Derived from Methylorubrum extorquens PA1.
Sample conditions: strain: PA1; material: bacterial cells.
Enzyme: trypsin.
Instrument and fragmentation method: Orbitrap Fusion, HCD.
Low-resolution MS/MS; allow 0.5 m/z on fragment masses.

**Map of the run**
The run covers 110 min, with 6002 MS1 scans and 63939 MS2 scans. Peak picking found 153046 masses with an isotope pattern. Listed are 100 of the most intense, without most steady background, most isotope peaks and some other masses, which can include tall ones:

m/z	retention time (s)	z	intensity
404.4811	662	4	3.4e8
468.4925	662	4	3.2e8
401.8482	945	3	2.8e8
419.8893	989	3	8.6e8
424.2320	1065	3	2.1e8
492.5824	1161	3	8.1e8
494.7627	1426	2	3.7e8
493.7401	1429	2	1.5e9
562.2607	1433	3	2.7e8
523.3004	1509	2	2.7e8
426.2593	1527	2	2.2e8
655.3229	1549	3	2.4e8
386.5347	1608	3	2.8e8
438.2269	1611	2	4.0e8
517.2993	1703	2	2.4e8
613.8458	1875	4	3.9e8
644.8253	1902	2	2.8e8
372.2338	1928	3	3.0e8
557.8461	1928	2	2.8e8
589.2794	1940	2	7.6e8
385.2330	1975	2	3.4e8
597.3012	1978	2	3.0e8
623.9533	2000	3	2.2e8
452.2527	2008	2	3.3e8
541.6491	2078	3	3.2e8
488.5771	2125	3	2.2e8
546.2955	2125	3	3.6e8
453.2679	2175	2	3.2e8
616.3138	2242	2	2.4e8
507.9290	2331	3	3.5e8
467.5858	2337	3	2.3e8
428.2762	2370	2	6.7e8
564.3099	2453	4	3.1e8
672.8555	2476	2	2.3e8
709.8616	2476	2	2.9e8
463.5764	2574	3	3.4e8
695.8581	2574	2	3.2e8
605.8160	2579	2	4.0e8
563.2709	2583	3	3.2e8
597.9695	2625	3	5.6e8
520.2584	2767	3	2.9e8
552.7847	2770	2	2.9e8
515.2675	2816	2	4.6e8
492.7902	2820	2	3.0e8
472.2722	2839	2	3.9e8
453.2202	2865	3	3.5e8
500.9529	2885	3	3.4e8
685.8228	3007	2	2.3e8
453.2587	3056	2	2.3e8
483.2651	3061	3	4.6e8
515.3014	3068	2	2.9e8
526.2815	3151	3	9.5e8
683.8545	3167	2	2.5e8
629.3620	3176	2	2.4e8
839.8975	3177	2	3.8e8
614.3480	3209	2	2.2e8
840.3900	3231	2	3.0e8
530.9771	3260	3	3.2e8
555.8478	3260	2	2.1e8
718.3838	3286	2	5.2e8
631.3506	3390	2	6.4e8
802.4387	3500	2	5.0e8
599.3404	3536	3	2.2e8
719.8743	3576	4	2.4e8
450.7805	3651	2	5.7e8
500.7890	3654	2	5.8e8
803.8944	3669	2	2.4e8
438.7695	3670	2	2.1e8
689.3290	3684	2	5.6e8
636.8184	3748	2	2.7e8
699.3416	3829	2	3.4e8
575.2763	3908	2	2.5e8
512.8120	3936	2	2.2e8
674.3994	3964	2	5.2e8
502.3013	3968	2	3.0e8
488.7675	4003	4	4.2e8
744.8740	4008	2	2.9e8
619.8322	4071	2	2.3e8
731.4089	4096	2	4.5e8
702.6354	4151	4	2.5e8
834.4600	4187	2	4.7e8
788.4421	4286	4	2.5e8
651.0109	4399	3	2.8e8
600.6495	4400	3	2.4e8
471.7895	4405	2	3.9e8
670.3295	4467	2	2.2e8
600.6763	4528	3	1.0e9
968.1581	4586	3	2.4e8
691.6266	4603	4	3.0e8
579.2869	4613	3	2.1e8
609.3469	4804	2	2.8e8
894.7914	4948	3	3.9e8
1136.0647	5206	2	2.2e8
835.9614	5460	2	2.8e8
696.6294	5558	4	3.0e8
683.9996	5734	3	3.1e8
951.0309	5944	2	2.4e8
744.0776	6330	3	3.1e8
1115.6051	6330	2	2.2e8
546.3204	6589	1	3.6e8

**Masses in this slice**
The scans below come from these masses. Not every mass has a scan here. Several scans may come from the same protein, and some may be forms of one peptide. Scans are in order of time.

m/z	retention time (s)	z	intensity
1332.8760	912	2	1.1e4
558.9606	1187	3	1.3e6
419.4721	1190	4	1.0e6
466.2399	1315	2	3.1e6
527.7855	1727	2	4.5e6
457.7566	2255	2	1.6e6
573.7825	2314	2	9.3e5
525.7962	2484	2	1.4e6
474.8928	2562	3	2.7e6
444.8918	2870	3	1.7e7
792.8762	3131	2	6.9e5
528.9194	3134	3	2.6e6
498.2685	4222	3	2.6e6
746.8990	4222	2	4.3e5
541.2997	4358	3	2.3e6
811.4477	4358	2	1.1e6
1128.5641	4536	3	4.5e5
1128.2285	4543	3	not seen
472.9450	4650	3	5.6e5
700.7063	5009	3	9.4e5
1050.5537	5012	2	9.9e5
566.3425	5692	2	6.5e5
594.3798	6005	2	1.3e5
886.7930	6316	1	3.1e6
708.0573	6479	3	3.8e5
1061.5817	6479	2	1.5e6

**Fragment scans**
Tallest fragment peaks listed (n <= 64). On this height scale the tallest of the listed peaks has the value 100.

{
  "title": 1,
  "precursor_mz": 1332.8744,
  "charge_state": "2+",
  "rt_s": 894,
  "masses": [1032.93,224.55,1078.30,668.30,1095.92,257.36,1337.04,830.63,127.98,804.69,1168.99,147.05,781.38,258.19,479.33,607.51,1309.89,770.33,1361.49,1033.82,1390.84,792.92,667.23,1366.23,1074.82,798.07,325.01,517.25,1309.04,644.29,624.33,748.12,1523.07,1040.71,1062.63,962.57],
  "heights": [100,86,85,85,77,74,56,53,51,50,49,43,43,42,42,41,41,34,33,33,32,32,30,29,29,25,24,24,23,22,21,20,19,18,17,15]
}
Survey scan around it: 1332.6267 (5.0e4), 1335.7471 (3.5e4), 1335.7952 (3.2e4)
Possible peptides: unassigned

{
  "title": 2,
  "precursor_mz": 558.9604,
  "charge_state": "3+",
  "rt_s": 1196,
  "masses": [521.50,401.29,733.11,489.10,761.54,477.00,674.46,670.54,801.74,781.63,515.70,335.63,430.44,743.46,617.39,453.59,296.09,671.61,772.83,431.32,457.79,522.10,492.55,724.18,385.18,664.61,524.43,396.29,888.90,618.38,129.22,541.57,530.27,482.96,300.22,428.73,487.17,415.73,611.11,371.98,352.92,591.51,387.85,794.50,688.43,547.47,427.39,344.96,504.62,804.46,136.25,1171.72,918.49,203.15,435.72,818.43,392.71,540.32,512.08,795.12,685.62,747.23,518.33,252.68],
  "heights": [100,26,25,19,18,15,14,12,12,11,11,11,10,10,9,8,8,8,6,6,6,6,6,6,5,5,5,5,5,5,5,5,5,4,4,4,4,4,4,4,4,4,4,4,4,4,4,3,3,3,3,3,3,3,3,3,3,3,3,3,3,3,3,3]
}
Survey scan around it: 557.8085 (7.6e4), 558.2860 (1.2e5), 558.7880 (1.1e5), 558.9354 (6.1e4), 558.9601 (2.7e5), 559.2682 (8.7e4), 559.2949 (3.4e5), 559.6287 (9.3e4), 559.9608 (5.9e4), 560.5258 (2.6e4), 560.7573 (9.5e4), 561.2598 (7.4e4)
Possible peptides: {"LPHRPAELSGGEQQR": 0.99}
From: ABC transporter (BK022_09640, A0A1S1P696, Methylorubrum extorquens)
Fragment assignments:
m/z 521.50: y14(3+) or b10-17(2+)
m/z 401.29: b7(2+)
m/z 733.11: y13(2+)
m/z 489.10: y13(3+)
m/z 761.54: y7
m/z 674.46: y6
m/z 801.74: b7
m/z 781.63: y14(2+)
m/z 515.70: y14-18(3+) or y14-17(3+)
m/z 743.46: y7-18
m/z 617.39: y5
m/z 664.61: y12(2+)
m/z 618.38: y5 isotope
m/z 1171.72: y11

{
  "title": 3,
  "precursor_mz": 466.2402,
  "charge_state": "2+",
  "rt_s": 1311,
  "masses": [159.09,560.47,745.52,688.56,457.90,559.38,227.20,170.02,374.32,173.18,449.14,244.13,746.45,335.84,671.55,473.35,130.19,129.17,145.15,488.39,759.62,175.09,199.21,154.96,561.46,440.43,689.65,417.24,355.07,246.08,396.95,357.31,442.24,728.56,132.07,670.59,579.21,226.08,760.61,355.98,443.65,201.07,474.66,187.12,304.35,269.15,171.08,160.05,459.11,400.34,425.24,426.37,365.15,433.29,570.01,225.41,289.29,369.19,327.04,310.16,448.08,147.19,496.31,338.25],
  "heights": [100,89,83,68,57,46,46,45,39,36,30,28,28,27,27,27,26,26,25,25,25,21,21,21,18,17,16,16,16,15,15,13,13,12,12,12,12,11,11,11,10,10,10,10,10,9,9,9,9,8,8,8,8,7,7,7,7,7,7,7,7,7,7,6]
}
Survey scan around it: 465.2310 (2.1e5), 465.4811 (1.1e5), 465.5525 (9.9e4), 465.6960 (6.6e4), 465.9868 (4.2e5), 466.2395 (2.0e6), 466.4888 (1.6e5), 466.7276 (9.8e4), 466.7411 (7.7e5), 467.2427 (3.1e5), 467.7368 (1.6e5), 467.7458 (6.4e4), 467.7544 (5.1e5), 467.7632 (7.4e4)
Possible peptides: {"WGQSVQAR": 0.99}
From: Probable septum site-determining protein MinC (minC, A0A1S1P2R4, Methylorubrum extorquens)
Fragment assignments:
m/z 560.47: y5
m/z 745.52: y7
m/z 688.56: y6
m/z 374.32: y3
m/z 244.13: b2
m/z 746.45: y7 isotope
m/z 473.35: y4
m/z 175.09: y1
m/z 561.46: y5 isotope
m/z 689.65: y6 isotope
m/z 246.08: y2
m/z 357.31: y3-17
m/z 442.24: b4-17
m/z 226.08: b2-18

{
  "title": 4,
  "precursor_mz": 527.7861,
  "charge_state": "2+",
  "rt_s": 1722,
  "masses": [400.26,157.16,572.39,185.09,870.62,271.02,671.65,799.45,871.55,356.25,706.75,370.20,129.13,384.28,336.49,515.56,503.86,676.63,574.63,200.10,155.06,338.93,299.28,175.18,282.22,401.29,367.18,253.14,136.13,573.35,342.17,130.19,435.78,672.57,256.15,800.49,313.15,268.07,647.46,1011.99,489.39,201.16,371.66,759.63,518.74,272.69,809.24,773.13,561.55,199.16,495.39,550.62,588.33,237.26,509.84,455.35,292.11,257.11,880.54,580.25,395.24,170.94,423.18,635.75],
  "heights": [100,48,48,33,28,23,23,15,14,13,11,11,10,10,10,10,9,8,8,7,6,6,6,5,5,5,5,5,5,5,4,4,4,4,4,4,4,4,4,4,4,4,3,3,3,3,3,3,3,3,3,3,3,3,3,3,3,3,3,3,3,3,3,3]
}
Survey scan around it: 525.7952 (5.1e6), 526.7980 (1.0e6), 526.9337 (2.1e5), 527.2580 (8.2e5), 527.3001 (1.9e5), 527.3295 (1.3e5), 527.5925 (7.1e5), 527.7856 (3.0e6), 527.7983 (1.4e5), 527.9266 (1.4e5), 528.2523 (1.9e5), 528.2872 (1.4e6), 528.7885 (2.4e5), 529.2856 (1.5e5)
Possible peptides: {"AIAGAVGDPGAR": 0.99}
From: Probable septum site-determining protein MinC (minC, A0A1S1P2R4, Methylorubrum extorquens)
Fragment assignments:
m/z 400.26: y4
m/z 157.16: a2
m/z 572.39: y6
m/z 185.09: b2
m/z 870.62: y10
m/z 671.65: y7
m/z 799.45: y9
m/z 871.55: y10 isotope
m/z 356.25: a5
m/z 384.28: b5
m/z 336.49: y7(2+)
m/z 515.56: y5
m/z 175.18: y1
m/z 401.29: y4 isotope
m/z 573.35: y6 isotope
m/z 672.57: y7 isotope
m/z 256.15: b3
m/z 800.49: y9 isotope
m/z 313.15: b4
m/z 880.54: b11

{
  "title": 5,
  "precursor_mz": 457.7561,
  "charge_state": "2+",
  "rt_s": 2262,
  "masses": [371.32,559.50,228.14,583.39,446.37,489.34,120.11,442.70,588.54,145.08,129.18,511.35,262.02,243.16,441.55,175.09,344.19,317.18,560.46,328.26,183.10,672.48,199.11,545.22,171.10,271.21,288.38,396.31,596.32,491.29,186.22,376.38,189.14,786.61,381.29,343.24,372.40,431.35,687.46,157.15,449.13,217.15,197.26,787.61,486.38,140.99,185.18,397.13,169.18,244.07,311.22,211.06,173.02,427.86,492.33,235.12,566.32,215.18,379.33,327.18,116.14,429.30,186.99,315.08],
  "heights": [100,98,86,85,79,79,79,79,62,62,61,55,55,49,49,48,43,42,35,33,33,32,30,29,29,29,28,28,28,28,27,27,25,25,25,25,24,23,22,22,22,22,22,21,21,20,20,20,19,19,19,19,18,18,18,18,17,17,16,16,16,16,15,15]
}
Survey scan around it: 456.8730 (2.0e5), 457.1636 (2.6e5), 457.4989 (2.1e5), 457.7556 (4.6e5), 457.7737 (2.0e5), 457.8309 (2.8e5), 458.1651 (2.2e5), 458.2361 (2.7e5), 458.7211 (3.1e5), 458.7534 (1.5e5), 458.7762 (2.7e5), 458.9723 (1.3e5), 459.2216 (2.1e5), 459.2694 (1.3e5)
Possible peptides: {"GAGGLLEAAR": 0.99}
From: DUF58 domain-containing protein (TK0001_1310, A0A2N9AKY3, Methylorubrum extorquens)
Fragment assignments:
m/z 559.50: y5
m/z 228.14: y2-18
m/z 446.37: y4
m/z 129.18: b2
m/z 243.16: b4
m/z 175.09: y1
m/z 317.18: y3
m/z 560.46: y5 isotope
m/z 672.48: y6
m/z 186.22: b3
m/z 786.61: y8
m/z 157.15: y1-18
m/z 449.13: prec-18(2+)
m/z 215.18: a4
m/z 429.30: y4-17 or y9(2+)

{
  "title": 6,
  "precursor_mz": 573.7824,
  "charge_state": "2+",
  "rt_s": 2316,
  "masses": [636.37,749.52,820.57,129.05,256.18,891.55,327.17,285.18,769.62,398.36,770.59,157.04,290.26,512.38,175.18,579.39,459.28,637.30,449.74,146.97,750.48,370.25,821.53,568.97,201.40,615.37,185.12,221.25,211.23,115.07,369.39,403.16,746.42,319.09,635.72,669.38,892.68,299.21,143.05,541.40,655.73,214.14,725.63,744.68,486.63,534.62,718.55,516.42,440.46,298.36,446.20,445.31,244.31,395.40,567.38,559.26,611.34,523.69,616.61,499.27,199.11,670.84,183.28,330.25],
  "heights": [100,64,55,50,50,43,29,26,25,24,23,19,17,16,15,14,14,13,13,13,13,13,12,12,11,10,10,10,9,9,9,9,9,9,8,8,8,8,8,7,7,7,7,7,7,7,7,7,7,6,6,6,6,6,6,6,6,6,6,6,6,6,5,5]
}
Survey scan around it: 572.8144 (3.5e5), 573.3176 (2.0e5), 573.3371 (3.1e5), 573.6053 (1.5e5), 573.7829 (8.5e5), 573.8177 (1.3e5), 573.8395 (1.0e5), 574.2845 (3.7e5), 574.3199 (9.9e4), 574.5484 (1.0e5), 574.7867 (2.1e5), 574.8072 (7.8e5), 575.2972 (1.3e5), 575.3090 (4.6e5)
Possible peptides: {"AAIAALGC[+57.0215]EDR": 0.99}
From: 16S rRNA (Guanine(966)-N(2))-methyltransferase RsmD (rsmD, A0AAX3WCL0, Methylorubrum extorquens)
Fragment assignments:
m/z 636.37: y5
m/z 749.52: y6
m/z 820.57: y7
m/z 256.18: b3
m/z 891.55: y8
m/z 327.17: b4
m/z 398.36: b5
m/z 290.26: y2
m/z 175.18: y1
m/z 579.39: y4
m/z 637.30: y5 isotope
m/z 750.48: y6 isotope
m/z 821.53: y7 isotope
m/z 115.07: a2
m/z 892.68: y8 isotope
m/z 299.21: a4
m/z 143.05: b2

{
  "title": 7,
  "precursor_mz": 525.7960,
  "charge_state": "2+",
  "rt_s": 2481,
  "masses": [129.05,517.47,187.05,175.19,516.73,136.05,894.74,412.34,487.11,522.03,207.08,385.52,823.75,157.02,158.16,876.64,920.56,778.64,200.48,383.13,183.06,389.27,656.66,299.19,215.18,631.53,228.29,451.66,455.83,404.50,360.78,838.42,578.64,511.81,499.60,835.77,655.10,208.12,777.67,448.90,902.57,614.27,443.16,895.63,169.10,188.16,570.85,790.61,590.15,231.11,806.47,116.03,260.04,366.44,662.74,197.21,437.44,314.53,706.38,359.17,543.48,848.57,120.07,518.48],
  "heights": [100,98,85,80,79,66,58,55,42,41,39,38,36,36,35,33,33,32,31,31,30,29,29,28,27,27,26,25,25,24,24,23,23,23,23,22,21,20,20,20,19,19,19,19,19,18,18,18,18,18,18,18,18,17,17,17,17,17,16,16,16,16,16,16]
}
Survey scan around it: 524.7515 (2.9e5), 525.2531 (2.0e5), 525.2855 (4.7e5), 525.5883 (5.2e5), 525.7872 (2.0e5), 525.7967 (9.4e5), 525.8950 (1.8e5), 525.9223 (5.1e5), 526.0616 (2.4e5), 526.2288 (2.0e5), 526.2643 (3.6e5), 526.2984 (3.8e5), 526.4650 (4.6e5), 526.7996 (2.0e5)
Possible peptides: {"RAPAFFSVR": 0.85}
From: Probable septum site-determining protein MinC (minC, A0A1S1P2R4, Methylorubrum extorquens)
Fragment assignments:
m/z 175.19: y1
m/z 516.73: prec-18(2+)
m/z 894.74: y8
m/z 412.34: y7(2+)
m/z 823.75: y7
m/z 876.64: b8
m/z 200.48: a2
m/z 228.29: b2
m/z 777.67: b7
m/z 895.63: y8 isotope
m/z 543.48: b5
m/z 120.07: immonium F

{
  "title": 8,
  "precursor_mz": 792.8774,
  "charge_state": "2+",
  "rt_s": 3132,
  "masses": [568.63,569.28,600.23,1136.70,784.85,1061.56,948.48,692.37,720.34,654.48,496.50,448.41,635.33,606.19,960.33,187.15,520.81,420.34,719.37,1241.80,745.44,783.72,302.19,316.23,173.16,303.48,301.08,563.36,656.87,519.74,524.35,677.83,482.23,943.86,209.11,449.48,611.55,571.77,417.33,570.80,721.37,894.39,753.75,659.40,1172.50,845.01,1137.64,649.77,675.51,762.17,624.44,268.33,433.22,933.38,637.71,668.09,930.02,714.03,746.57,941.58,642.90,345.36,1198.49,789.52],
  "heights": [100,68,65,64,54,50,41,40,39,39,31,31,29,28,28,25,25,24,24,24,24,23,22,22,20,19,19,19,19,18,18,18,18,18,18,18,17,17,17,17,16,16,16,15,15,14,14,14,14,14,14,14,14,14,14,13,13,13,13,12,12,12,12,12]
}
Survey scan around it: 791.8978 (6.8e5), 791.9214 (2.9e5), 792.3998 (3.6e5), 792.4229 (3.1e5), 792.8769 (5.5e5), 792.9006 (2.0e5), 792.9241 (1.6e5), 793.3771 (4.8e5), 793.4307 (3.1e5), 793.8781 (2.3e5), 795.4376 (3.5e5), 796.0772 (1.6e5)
Possible peptides: {"SDLAHLC[+57.0215]EELNQR": 0.99}
From: Probable septum site-determining protein MinC (minC, A0A1S1P2R4, Methylorubrum extorquens)
Fragment assignments:
m/z 600.23: y9(2+)
m/z 784.85: prec-17(2+)
m/z 1061.56: y8
m/z 948.48: y7
m/z 635.33: y10(2+)
m/z 783.72: prec-18(2+)
m/z 316.23: b3
m/z 524.35: b5
m/z 417.33: y3
m/z 659.40: y5
m/z 1198.49: y9

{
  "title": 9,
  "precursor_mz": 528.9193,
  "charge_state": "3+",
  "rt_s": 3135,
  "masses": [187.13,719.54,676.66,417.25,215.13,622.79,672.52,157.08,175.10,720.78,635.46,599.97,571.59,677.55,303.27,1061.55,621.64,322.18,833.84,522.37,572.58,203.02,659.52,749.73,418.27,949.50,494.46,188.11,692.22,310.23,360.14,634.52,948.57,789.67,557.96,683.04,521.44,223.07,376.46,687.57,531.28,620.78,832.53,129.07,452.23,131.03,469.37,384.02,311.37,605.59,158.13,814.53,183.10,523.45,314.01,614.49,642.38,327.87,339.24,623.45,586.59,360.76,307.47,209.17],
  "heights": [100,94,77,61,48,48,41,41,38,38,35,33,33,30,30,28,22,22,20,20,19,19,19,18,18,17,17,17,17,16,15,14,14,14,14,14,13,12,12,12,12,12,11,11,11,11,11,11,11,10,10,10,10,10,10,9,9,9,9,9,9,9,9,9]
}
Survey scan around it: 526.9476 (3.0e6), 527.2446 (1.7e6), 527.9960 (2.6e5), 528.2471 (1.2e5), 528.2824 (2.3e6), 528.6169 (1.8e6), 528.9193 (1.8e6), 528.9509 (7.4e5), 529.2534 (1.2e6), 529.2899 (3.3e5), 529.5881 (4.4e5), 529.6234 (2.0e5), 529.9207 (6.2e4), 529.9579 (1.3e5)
The same neutral mass as scan 8, at another charge and at about the same time. Shared peaks include that scan's y3, y5, y7, y8, y9(2+) and y10(2+).
Possible peptides: {"SDLAHLC[+57.0215]EELNQR": 0.99}
From: Probable septum site-determining protein MinC (minC, A0A1S1P2R4, Methylorubrum extorquens)
Fragment assignments:
m/z 417.25: y3
m/z 157.08: y1-18
m/z 175.10: y1 or a2
m/z 635.46: y10(2+)
m/z 599.97: y9(2+)
m/z 303.27: y2
m/z 1061.55: y8
m/z 203.02: b2
m/z 659.52: y5
m/z 749.73: y12(2+)
m/z 418.27: y3 isotope
m/z 692.22: y11(2+)
m/z 310.23: b6-18(2+)
m/z 948.57: y7
m/z 531.28: y8(2+)
m/z 209.17: y3(2+)

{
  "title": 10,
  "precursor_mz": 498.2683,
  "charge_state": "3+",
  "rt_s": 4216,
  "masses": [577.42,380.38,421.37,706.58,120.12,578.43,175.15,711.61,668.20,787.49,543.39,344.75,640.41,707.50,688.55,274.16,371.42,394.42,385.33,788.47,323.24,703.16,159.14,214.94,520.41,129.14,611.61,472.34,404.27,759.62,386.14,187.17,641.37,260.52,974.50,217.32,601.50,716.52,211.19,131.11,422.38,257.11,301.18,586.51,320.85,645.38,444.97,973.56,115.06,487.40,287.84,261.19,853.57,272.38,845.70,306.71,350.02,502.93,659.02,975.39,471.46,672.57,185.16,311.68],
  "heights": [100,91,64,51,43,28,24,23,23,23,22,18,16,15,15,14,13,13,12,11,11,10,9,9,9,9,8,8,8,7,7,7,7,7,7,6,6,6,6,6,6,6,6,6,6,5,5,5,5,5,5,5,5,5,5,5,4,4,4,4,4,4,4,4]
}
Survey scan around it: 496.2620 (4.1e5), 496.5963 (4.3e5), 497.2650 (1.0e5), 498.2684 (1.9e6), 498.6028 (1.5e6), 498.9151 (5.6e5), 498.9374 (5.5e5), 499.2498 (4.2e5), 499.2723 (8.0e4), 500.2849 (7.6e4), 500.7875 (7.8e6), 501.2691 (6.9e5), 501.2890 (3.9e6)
Possible peptides: {"ASLRDPFEGVFVR": 0.99}
From: DUF58 domain-containing protein (TK0001_1310, A0A2N9AKY3, Methylorubrum extorquens)
Fragment assignments:
m/z 577.42: y5
m/z 421.37: y3
m/z 706.58: y6
m/z 120.12: immonium F
m/z 578.43: y5 isotope
m/z 175.15: y1
m/z 711.61: y12(2+)
m/z 668.20: y11(2+)
m/z 787.49: b7
m/z 543.39: b5
m/z 344.75: y6-18(2+)
m/z 640.41: b6
m/z 707.50: y6 isotope
m/z 274.16: y2
m/z 394.42: b7(2+)
m/z 385.33: b7-18(2+)
m/z 788.47: b7 isotope
m/z 159.14: b2
m/z 214.94: b4(2+)
m/z 520.41: y4
m/z 611.61: y10(2+)
m/z 404.27: y3-17
m/z 641.37: b6 isotope
m/z 211.19: y3(2+)
m/z 131.11: a2
m/z 422.38: y3 isotope
m/z 320.85: b6(2+)
m/z 973.56: b9
m/z 487.40: b9(2+)
m/z 853.57: y7

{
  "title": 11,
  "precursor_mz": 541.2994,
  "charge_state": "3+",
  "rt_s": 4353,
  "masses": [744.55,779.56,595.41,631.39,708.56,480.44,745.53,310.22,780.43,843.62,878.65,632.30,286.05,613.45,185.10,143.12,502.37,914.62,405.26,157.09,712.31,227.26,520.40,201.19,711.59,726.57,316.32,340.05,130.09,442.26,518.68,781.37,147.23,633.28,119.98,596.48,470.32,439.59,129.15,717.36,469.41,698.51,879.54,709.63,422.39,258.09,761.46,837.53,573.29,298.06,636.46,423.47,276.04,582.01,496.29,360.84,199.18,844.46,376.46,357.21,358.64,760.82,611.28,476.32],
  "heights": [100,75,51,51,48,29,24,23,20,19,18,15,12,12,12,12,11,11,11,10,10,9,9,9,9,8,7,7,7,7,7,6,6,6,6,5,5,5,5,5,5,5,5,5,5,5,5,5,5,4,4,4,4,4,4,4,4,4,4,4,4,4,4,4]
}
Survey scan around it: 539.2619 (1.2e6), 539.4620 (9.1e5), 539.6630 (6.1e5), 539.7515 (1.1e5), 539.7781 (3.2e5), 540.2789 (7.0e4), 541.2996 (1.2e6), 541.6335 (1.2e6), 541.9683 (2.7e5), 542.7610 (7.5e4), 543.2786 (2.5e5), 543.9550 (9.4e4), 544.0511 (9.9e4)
Possible peptides: {"KFEPELVAIDGLYK": 0.99}
From: Probable septum site-determining protein MinC (minC, A0A1S1P2R4, Methylorubrum extorquens)
Fragment assignments:
m/z 744.55: b6
m/z 779.56: y7
m/z 595.41: y5
m/z 631.39: b5
m/z 708.56: y6
m/z 480.44: y4
m/z 745.53: b6 isotope
m/z 310.22: y2
m/z 780.43: y7 isotope
m/z 843.62: b7
m/z 878.65: y8
m/z 632.30: b5 isotope
m/z 613.45: b5-18
m/z 502.37: b4
m/z 914.62: b8
m/z 405.26: b3
m/z 726.57: b6-18
m/z 316.32: b5(2+)
m/z 147.23: y1
m/z 596.48: y5 isotope
m/z 879.54: y8 isotope
m/z 709.63: y6 isotope
m/z 422.39: b7(2+)
m/z 844.46: b7 isotope

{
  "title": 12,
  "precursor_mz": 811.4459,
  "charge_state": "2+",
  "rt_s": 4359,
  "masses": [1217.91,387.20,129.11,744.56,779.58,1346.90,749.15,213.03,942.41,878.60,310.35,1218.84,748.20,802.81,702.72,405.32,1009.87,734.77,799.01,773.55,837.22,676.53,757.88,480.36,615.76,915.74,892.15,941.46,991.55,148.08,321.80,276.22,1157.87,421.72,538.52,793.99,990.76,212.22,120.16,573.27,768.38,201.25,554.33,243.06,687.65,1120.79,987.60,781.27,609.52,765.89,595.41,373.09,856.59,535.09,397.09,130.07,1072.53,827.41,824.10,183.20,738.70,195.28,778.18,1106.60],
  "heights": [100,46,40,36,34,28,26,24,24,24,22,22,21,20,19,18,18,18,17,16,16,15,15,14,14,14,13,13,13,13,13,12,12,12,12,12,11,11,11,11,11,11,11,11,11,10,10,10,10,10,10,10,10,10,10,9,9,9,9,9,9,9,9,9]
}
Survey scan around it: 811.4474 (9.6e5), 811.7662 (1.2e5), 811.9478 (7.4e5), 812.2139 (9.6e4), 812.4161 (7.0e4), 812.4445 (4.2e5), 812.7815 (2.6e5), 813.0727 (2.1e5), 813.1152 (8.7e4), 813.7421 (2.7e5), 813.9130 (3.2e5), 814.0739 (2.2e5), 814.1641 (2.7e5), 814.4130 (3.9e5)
Same neutral mass as scan 11, in a different charge state and at about the same time. Recurring here: scan 11's b3, b6, y2, y4, y5, y7 and y8.
Possible peptides: {"KFEPELVAIDGLYK": 0.99}
From: Probable septum site-determining protein MinC (minC, A0A1S1P2R4, Methylorubrum extorquens)
Fragment assignments:
m/z 1217.91: y11
m/z 387.20: b3-18
m/z 129.11: y1-18
m/z 744.56: b6
m/z 779.58: y7
m/z 1346.90: y12
m/z 878.60: y8
m/z 310.35: y2
m/z 1218.84: y11 isotope
m/z 802.81: prec-18(2+)
m/z 405.32: b3
m/z 480.36: y4
m/z 276.22: b2
m/z 120.16: immonium F
m/z 1120.79: y10
m/z 609.52: y11(2+)
m/z 595.41: y5
m/z 738.70: b13(2+) or y13-18(2+)

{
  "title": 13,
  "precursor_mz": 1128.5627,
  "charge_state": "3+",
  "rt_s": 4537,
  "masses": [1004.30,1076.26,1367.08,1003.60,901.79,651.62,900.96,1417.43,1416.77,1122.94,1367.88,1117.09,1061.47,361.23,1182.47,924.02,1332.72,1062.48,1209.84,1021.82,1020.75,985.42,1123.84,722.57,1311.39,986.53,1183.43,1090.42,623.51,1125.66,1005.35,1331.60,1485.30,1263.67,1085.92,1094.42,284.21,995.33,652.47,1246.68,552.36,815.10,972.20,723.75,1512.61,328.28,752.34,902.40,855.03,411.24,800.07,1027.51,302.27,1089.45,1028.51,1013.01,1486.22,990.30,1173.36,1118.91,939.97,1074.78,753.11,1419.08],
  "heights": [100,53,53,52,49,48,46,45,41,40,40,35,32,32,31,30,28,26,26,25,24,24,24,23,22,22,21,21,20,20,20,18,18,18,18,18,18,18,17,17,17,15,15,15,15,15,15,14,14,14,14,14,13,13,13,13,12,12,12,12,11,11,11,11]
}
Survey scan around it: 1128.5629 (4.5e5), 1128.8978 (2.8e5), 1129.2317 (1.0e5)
Possible peptides: {"STLLHVAGLLERPDGGEVYIGGQ[+0.9840]PTAGMSDGER": 0.50}
From: ABC transporter (BK022_09640, A0A1S1P696, Methylorubrum extorquens), if the peptide is right
Fragment assignments:
m/z 1367.08: y27(2+)
m/z 1003.60: y10-17
m/z 651.62: b6
m/z 1416.77: y28(2+)
m/z 1122.94: prec-18(3+)
m/z 1061.47: b20(2+)
m/z 361.23: y3
m/z 1020.75: y10
m/z 722.57: b7
m/z 1125.66: y22(2+)
m/z 1331.60: y26(2+)
m/z 1485.30: y29(2+)
m/z 1263.67: y13
m/z 652.47: b6 isotope
m/z 1246.68: y24(2+) or y13-17
m/z 552.36: b5
m/z 1512.61: b30(2+)
m/z 752.34: b14(2+)
m/z 800.07: b16-18(2+)
m/z 302.27: b3

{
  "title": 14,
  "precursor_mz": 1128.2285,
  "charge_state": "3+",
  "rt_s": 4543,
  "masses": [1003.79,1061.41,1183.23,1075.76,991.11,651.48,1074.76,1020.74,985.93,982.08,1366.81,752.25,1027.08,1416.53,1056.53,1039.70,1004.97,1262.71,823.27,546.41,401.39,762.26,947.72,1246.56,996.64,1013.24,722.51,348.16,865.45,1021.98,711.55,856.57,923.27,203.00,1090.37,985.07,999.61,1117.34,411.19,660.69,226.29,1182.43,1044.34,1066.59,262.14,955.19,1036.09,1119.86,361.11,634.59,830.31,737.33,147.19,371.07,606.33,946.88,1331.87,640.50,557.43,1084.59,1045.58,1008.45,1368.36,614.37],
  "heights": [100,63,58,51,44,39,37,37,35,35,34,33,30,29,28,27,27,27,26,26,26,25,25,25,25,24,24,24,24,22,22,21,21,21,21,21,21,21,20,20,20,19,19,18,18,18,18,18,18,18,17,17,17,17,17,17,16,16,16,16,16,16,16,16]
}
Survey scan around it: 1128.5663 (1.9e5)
Possible peptides: {"STLLHVAGLLERPDGGEVYIGGQPTAGMSDGER": 0.90}
From: ABC transporter (BK022_09640, A0A1S1P696, Methylorubrum extorquens)
Fragment assignments:
m/z 1061.41: b20(2+)
m/z 651.48: b6
m/z 1020.74: y10
m/z 1366.81: y27(2+)
m/z 752.25: b14(2+)
m/z 1416.53: y28(2+)
m/z 1262.71: y13
m/z 546.41: y5-17
m/z 1246.56: y24(2+)
m/z 722.51: b7
m/z 923.27: b18(2+) or y9
m/z 1182.43: b23(2+)
m/z 361.11: y3
m/z 1008.45: b30(3+)

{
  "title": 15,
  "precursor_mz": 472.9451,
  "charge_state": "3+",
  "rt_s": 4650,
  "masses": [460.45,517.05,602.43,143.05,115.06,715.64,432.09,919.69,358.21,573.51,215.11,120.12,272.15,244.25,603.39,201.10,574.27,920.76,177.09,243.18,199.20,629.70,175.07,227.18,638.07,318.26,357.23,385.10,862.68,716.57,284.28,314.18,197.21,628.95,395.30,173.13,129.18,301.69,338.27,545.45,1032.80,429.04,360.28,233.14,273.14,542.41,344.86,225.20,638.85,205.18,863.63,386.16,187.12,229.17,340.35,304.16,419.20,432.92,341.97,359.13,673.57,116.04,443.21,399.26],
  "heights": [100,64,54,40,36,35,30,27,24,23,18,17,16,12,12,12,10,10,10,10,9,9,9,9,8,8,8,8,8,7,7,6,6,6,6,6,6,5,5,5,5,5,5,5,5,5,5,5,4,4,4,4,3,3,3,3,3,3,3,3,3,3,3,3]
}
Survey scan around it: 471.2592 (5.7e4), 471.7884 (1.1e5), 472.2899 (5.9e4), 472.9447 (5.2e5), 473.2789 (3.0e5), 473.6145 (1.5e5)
Possible peptides: {"AAELLGFLGLKER": 0.99}
From: ABC transporter (BK022_09640, A0A1S1P696, Methylorubrum extorquens)
Fragment assignments:
m/z 460.45: y8(2+)
m/z 517.05: y9(2+)
m/z 602.43: y5
m/z 143.05: b2
m/z 115.06: a2
m/z 715.64: y6
m/z 432.09: y7(2+) or y3
m/z 919.69: y8
m/z 358.21: y6(2+)
m/z 573.51: y10(2+)
m/z 120.12: immonium F
m/z 272.15: b3
m/z 244.25: a3
m/z 603.39: y5 isotope
m/z 920.76: y8 isotope
m/z 175.07: y1
m/z 638.07: y11(2+)
m/z 385.10: b4
m/z 862.68: y7
m/z 716.57: y6 isotope
m/z 545.45: y4
m/z 1032.80: y9
m/z 863.63: y7 isotope
m/z 304.16: y2
m/z 673.57: y12(2+)

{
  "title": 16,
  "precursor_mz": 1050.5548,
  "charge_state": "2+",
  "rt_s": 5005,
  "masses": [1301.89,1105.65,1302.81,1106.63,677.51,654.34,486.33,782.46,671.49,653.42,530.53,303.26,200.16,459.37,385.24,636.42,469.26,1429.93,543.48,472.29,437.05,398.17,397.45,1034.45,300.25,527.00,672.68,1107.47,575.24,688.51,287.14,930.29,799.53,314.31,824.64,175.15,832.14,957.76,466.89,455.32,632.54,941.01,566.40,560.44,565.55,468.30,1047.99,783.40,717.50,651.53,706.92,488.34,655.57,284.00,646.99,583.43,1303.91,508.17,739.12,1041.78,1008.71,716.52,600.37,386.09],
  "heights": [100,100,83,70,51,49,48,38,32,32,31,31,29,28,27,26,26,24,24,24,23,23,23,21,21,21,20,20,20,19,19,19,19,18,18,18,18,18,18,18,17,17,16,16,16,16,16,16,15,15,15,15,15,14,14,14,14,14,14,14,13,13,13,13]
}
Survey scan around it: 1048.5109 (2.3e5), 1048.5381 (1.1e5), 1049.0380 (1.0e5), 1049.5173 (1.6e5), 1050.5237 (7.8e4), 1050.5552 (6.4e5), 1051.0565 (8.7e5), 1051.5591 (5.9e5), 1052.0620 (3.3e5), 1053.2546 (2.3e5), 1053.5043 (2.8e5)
Possible peptides: {"AQTNAGGAQPVPALFFAGVQR": 0.99}
From: ABC transporter (BK022_09640, A0A1S1P696, Methylorubrum extorquens)
Fragment assignments:
m/z 1301.89: y12
m/z 1105.65: y10
m/z 1302.81: y12 isotope
m/z 1106.63: y10 isotope
m/z 677.51: y6
m/z 654.34: b8-17
m/z 486.33: b5
m/z 782.46: b9-17
m/z 671.49: b8
m/z 653.42: b8-18
m/z 530.53: y5
m/z 303.26: y2
m/z 200.16: b2
m/z 459.37: y4
m/z 469.26: b5-17
m/z 1429.93: y13
m/z 543.48: b6
m/z 799.53: b9
m/z 824.64: y7
m/z 175.15: y1
m/z 468.30: b5-18
m/z 783.40: b9-17 isotope
m/z 651.53: y12(2+)
m/z 583.43: b7-17
m/z 1041.78: prec-18(2+)
m/z 1008.71: y9
m/z 600.37: b7

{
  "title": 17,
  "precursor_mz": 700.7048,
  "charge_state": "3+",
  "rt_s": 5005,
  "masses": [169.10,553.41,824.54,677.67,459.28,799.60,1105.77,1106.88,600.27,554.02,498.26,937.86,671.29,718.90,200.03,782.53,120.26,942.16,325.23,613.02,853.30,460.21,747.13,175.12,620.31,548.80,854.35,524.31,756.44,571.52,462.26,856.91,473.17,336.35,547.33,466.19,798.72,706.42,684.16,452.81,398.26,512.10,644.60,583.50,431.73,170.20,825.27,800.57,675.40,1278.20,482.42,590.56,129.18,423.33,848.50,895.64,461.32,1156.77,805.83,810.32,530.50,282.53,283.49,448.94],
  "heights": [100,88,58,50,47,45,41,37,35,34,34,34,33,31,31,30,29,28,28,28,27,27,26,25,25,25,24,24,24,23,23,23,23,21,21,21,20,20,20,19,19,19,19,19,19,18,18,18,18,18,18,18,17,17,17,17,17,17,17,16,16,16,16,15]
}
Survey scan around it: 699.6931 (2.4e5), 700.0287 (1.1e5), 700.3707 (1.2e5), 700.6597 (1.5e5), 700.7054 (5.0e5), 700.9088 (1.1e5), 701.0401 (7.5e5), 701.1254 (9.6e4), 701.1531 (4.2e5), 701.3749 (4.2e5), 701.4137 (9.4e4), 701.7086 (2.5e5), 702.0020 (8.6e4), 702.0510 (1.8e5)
Same neutral mass as scan 16, at another charge and at about the same time. Shared peaks include that scan's b8, b9, y1, y4, y5, y6, y7 and y10.
Possible peptides: {"AQTNAGGAQPVPALFFAGVQR": 0.99}
From: ABC transporter (BK022_09640, A0A1S1P696, Methylorubrum extorquens)
Fragment assignments:
m/z 553.41: y10(2+)
m/z 824.54: y7
m/z 677.67: y6
m/z 459.28: y4
m/z 799.60: b9
m/z 1105.77: y10
m/z 600.27: b7
m/z 498.26: b11(2+)
m/z 937.86: y8
m/z 671.29: b8
m/z 200.03: b2
m/z 120.26: immonium F
m/z 942.16: y19-18(2+)
m/z 175.12: y1
m/z 398.26: b4-17
m/z 800.57: b9 isotope
m/z 530.50: y5
m/z 448.94: b10(2+)

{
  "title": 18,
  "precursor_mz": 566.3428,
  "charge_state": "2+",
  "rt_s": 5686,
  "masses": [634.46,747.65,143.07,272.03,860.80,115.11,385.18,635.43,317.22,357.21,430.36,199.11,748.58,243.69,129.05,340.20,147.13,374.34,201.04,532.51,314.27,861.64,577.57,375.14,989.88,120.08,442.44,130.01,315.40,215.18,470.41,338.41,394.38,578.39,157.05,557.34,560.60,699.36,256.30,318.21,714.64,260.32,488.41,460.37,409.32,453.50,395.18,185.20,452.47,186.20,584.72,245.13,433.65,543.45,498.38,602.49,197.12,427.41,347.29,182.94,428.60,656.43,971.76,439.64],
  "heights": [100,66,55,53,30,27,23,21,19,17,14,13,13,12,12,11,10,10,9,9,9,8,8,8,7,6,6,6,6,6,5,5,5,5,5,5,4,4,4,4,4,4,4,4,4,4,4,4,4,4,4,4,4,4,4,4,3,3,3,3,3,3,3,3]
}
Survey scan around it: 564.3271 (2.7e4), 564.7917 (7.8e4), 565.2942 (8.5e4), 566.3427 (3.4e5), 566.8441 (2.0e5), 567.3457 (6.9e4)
Relative to scan 15, the neutral mass is about 285.14 Da lighter. Recurring here: scan 15's b2, b3 and b4. Shifted by that mass: scan 15's y4 to 260.32 (y2 here), y5 to 317.22 (y3 here), y6 to 430.36 (y4 here), y8 to 634.46 (y6 here), y9 to 747.65 (y7 here).
Possible peptides: {"AAELLGFLGLK": 0.99}
From: ABC transporter (BK022_09640, A0A1S1P696, Methylorubrum extorquens)
Fragment assignments:
m/z 634.46: y6
m/z 747.65: y7
m/z 143.07: b2
m/z 272.03: b3
m/z 860.80: y8
m/z 115.11: a2
m/z 385.18: b4
m/z 635.43: y6 isotope
m/z 317.22: y3
m/z 357.21: a4
m/z 430.36: y4
m/z 748.58: y7 isotope
m/z 129.05: y1-18
m/z 147.13: y1
m/z 374.34: y7(2+)
m/z 861.64: y8 isotope
m/z 120.08: immonium F
m/z 260.32: y2
m/z 498.38: b5
m/z 971.76: y9-18

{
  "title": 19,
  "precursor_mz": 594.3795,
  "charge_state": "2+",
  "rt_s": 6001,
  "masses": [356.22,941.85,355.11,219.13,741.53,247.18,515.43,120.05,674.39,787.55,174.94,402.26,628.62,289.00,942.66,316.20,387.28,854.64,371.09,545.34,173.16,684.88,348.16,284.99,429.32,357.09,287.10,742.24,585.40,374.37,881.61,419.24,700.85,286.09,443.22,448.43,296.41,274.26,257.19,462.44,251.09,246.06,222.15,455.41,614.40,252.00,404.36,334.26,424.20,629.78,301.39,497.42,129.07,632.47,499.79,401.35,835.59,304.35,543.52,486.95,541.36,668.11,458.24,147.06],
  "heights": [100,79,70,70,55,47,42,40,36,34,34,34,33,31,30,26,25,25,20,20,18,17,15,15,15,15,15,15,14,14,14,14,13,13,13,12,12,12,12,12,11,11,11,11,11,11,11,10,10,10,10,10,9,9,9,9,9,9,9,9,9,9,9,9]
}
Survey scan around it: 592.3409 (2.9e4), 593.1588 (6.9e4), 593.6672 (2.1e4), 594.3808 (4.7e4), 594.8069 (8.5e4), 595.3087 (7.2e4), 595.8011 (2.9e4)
Possible peptides: {"VFSILLQLVR": 0.99}
From: ABC transporter (BK022_09640, A0A1S1P696, Methylorubrum extorquens)
Fragment assignments:
m/z 941.85: y8
m/z 219.13: a2
m/z 741.53: y6
m/z 247.18: b2
m/z 515.43: y4
m/z 120.05: immonium F
m/z 628.62: y5
m/z 942.66: y8 isotope
m/z 316.20: b3-18
m/z 387.28: y3
m/z 854.64: y7
m/z 429.32: b4-18
m/z 585.40: prec-18(2+)
m/z 274.26: y2
m/z 257.19: y2-17
m/z 334.26: b3
m/z 629.78: y5 isotope
m/z 497.42: y4-18

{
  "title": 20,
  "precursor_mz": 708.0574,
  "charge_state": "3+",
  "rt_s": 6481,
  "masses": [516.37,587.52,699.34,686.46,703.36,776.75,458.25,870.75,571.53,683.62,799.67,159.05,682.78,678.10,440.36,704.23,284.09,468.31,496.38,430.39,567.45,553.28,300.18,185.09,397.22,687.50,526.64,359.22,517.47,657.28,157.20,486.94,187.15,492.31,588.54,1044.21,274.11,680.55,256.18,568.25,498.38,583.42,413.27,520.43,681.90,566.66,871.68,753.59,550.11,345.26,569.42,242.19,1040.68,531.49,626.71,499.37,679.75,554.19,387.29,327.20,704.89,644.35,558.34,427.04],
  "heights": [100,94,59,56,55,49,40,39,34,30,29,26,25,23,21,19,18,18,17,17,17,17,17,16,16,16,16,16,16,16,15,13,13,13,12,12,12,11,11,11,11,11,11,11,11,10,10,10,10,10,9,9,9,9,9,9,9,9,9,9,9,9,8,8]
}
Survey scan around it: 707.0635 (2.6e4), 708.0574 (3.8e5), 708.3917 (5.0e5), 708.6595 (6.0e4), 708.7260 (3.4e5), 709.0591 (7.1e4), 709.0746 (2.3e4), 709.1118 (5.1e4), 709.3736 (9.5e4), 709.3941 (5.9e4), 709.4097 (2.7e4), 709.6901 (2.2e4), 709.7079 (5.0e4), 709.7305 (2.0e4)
Possible peptides: {"GTDLAIWPGELVALVAPSGAGK": 0.99}
From: ABC transporter (BK022_09640, A0A1S1P696, Methylorubrum extorquens)
Fragment assignments:
m/z 516.37: y6
m/z 587.52: y7
m/z 686.46: y8
m/z 776.75: y16(2+)
m/z 458.25: b5
m/z 870.75: y10
m/z 571.53: b6
m/z 683.62: y15(2+)
m/z 799.67: y9
m/z 440.36: b5-18
m/z 687.50: y8 isotope
m/z 517.47: y6 isotope
m/z 588.54: y7 isotope
m/z 274.11: b3
m/z 256.18: b3-18
m/z 498.38: y6-18
m/z 871.68: y10 isotope
m/z 1040.68: b10
m/z 387.29: b4

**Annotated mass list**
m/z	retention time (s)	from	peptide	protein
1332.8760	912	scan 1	unassigned	-
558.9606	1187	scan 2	LPHRPAELSGGEQQR	ABC transporter (A0A1S1P696)
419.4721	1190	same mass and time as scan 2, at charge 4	LPHRPAELSGGEQQR	ABC transporter (A0A1S1P696)
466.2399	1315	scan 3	WGQSVQAR	minC
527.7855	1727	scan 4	AIAGAVGDPGAR	minC
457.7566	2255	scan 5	GAGGLLEAAR	DUF58 domain-containing protein (A0A2N9AKY3)
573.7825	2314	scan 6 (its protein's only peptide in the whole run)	AAIAALGC[+57.0215]EDR	rsmD (rests on one peptide)
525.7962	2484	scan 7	RAPAFFSVR	minC
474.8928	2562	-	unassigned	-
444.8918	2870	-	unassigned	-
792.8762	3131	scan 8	SDLAHLC[+57.0215]EELNQR	minC
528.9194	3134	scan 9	SDLAHLC[+57.0215]EELNQR	minC
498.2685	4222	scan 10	ASLRDPFEGVFVR	DUF58 domain-containing protein (A0A2N9AKY3)
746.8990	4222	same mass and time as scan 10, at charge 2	ASLRDPFEGVFVR	DUF58 domain-containing protein (A0A2N9AKY3)
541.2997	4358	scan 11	KFEPELVAIDGLYK	minC
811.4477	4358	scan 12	KFEPELVAIDGLYK	minC
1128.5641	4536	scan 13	STLLHVAGLLERPDGGEVYIGGQ[+0.9840]PTAGMSDGER (only a guess)	ABC transporter (A0A1S1P696), if the peptide is right
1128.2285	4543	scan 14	STLLHVAGLLERPDGGEVYIGGQPTAGMSDGER	ABC transporter (A0A1S1P696)
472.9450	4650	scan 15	AAELLGFLGLKER	ABC transporter (A0A1S1P696)
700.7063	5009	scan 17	AQTNAGGAQPVPALFFAGVQR	ABC transporter (A0A1S1P696)
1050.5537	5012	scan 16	AQTNAGGAQPVPALFFAGVQR	ABC transporter (A0A1S1P696)
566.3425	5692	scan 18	AAELLGFLGLK	ABC transporter (A0A1S1P696)
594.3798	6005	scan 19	VFSILLQLVR	ABC transporter (A0A1S1P696)
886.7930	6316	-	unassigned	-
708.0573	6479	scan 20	GTDLAIWPGELVALVAPSGAGK	ABC transporter (A0A1S1P696)
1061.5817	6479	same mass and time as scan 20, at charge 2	GTDLAIWPGELVALVAPSGAGK	ABC transporter (A0A1S1P696)

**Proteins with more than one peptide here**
- Scans 2, 14, 15, 16, 17, 18, 19 and 20: 7 peptides of ABC transporter (BK022_09640, A0A1S1P696, Methylorubrum extorquens). These scans cover residues 2-22, 36-90, 135-162 and 193-202 of its 236 residues. Scan 13 may belong here too.
- Scans 3, 4, 7, 8, 9, 11 and 12: 5 peptides of Probable septum site-determining protein MinC (minC, A0A1S1P2R4, Methylorubrum extorquens). These scans cover residues 38-46, 60-72, 185-196, 201-214 and 224-231 of its 243 residues.
- Scans 5 and 10: 2 peptides of DUF58 domain-containing protein (TK0001_1310, A0A2N9AKY3, Methylorubrum extorquens). These scans cover residues 60-72 and 162-171 of its 291 residues.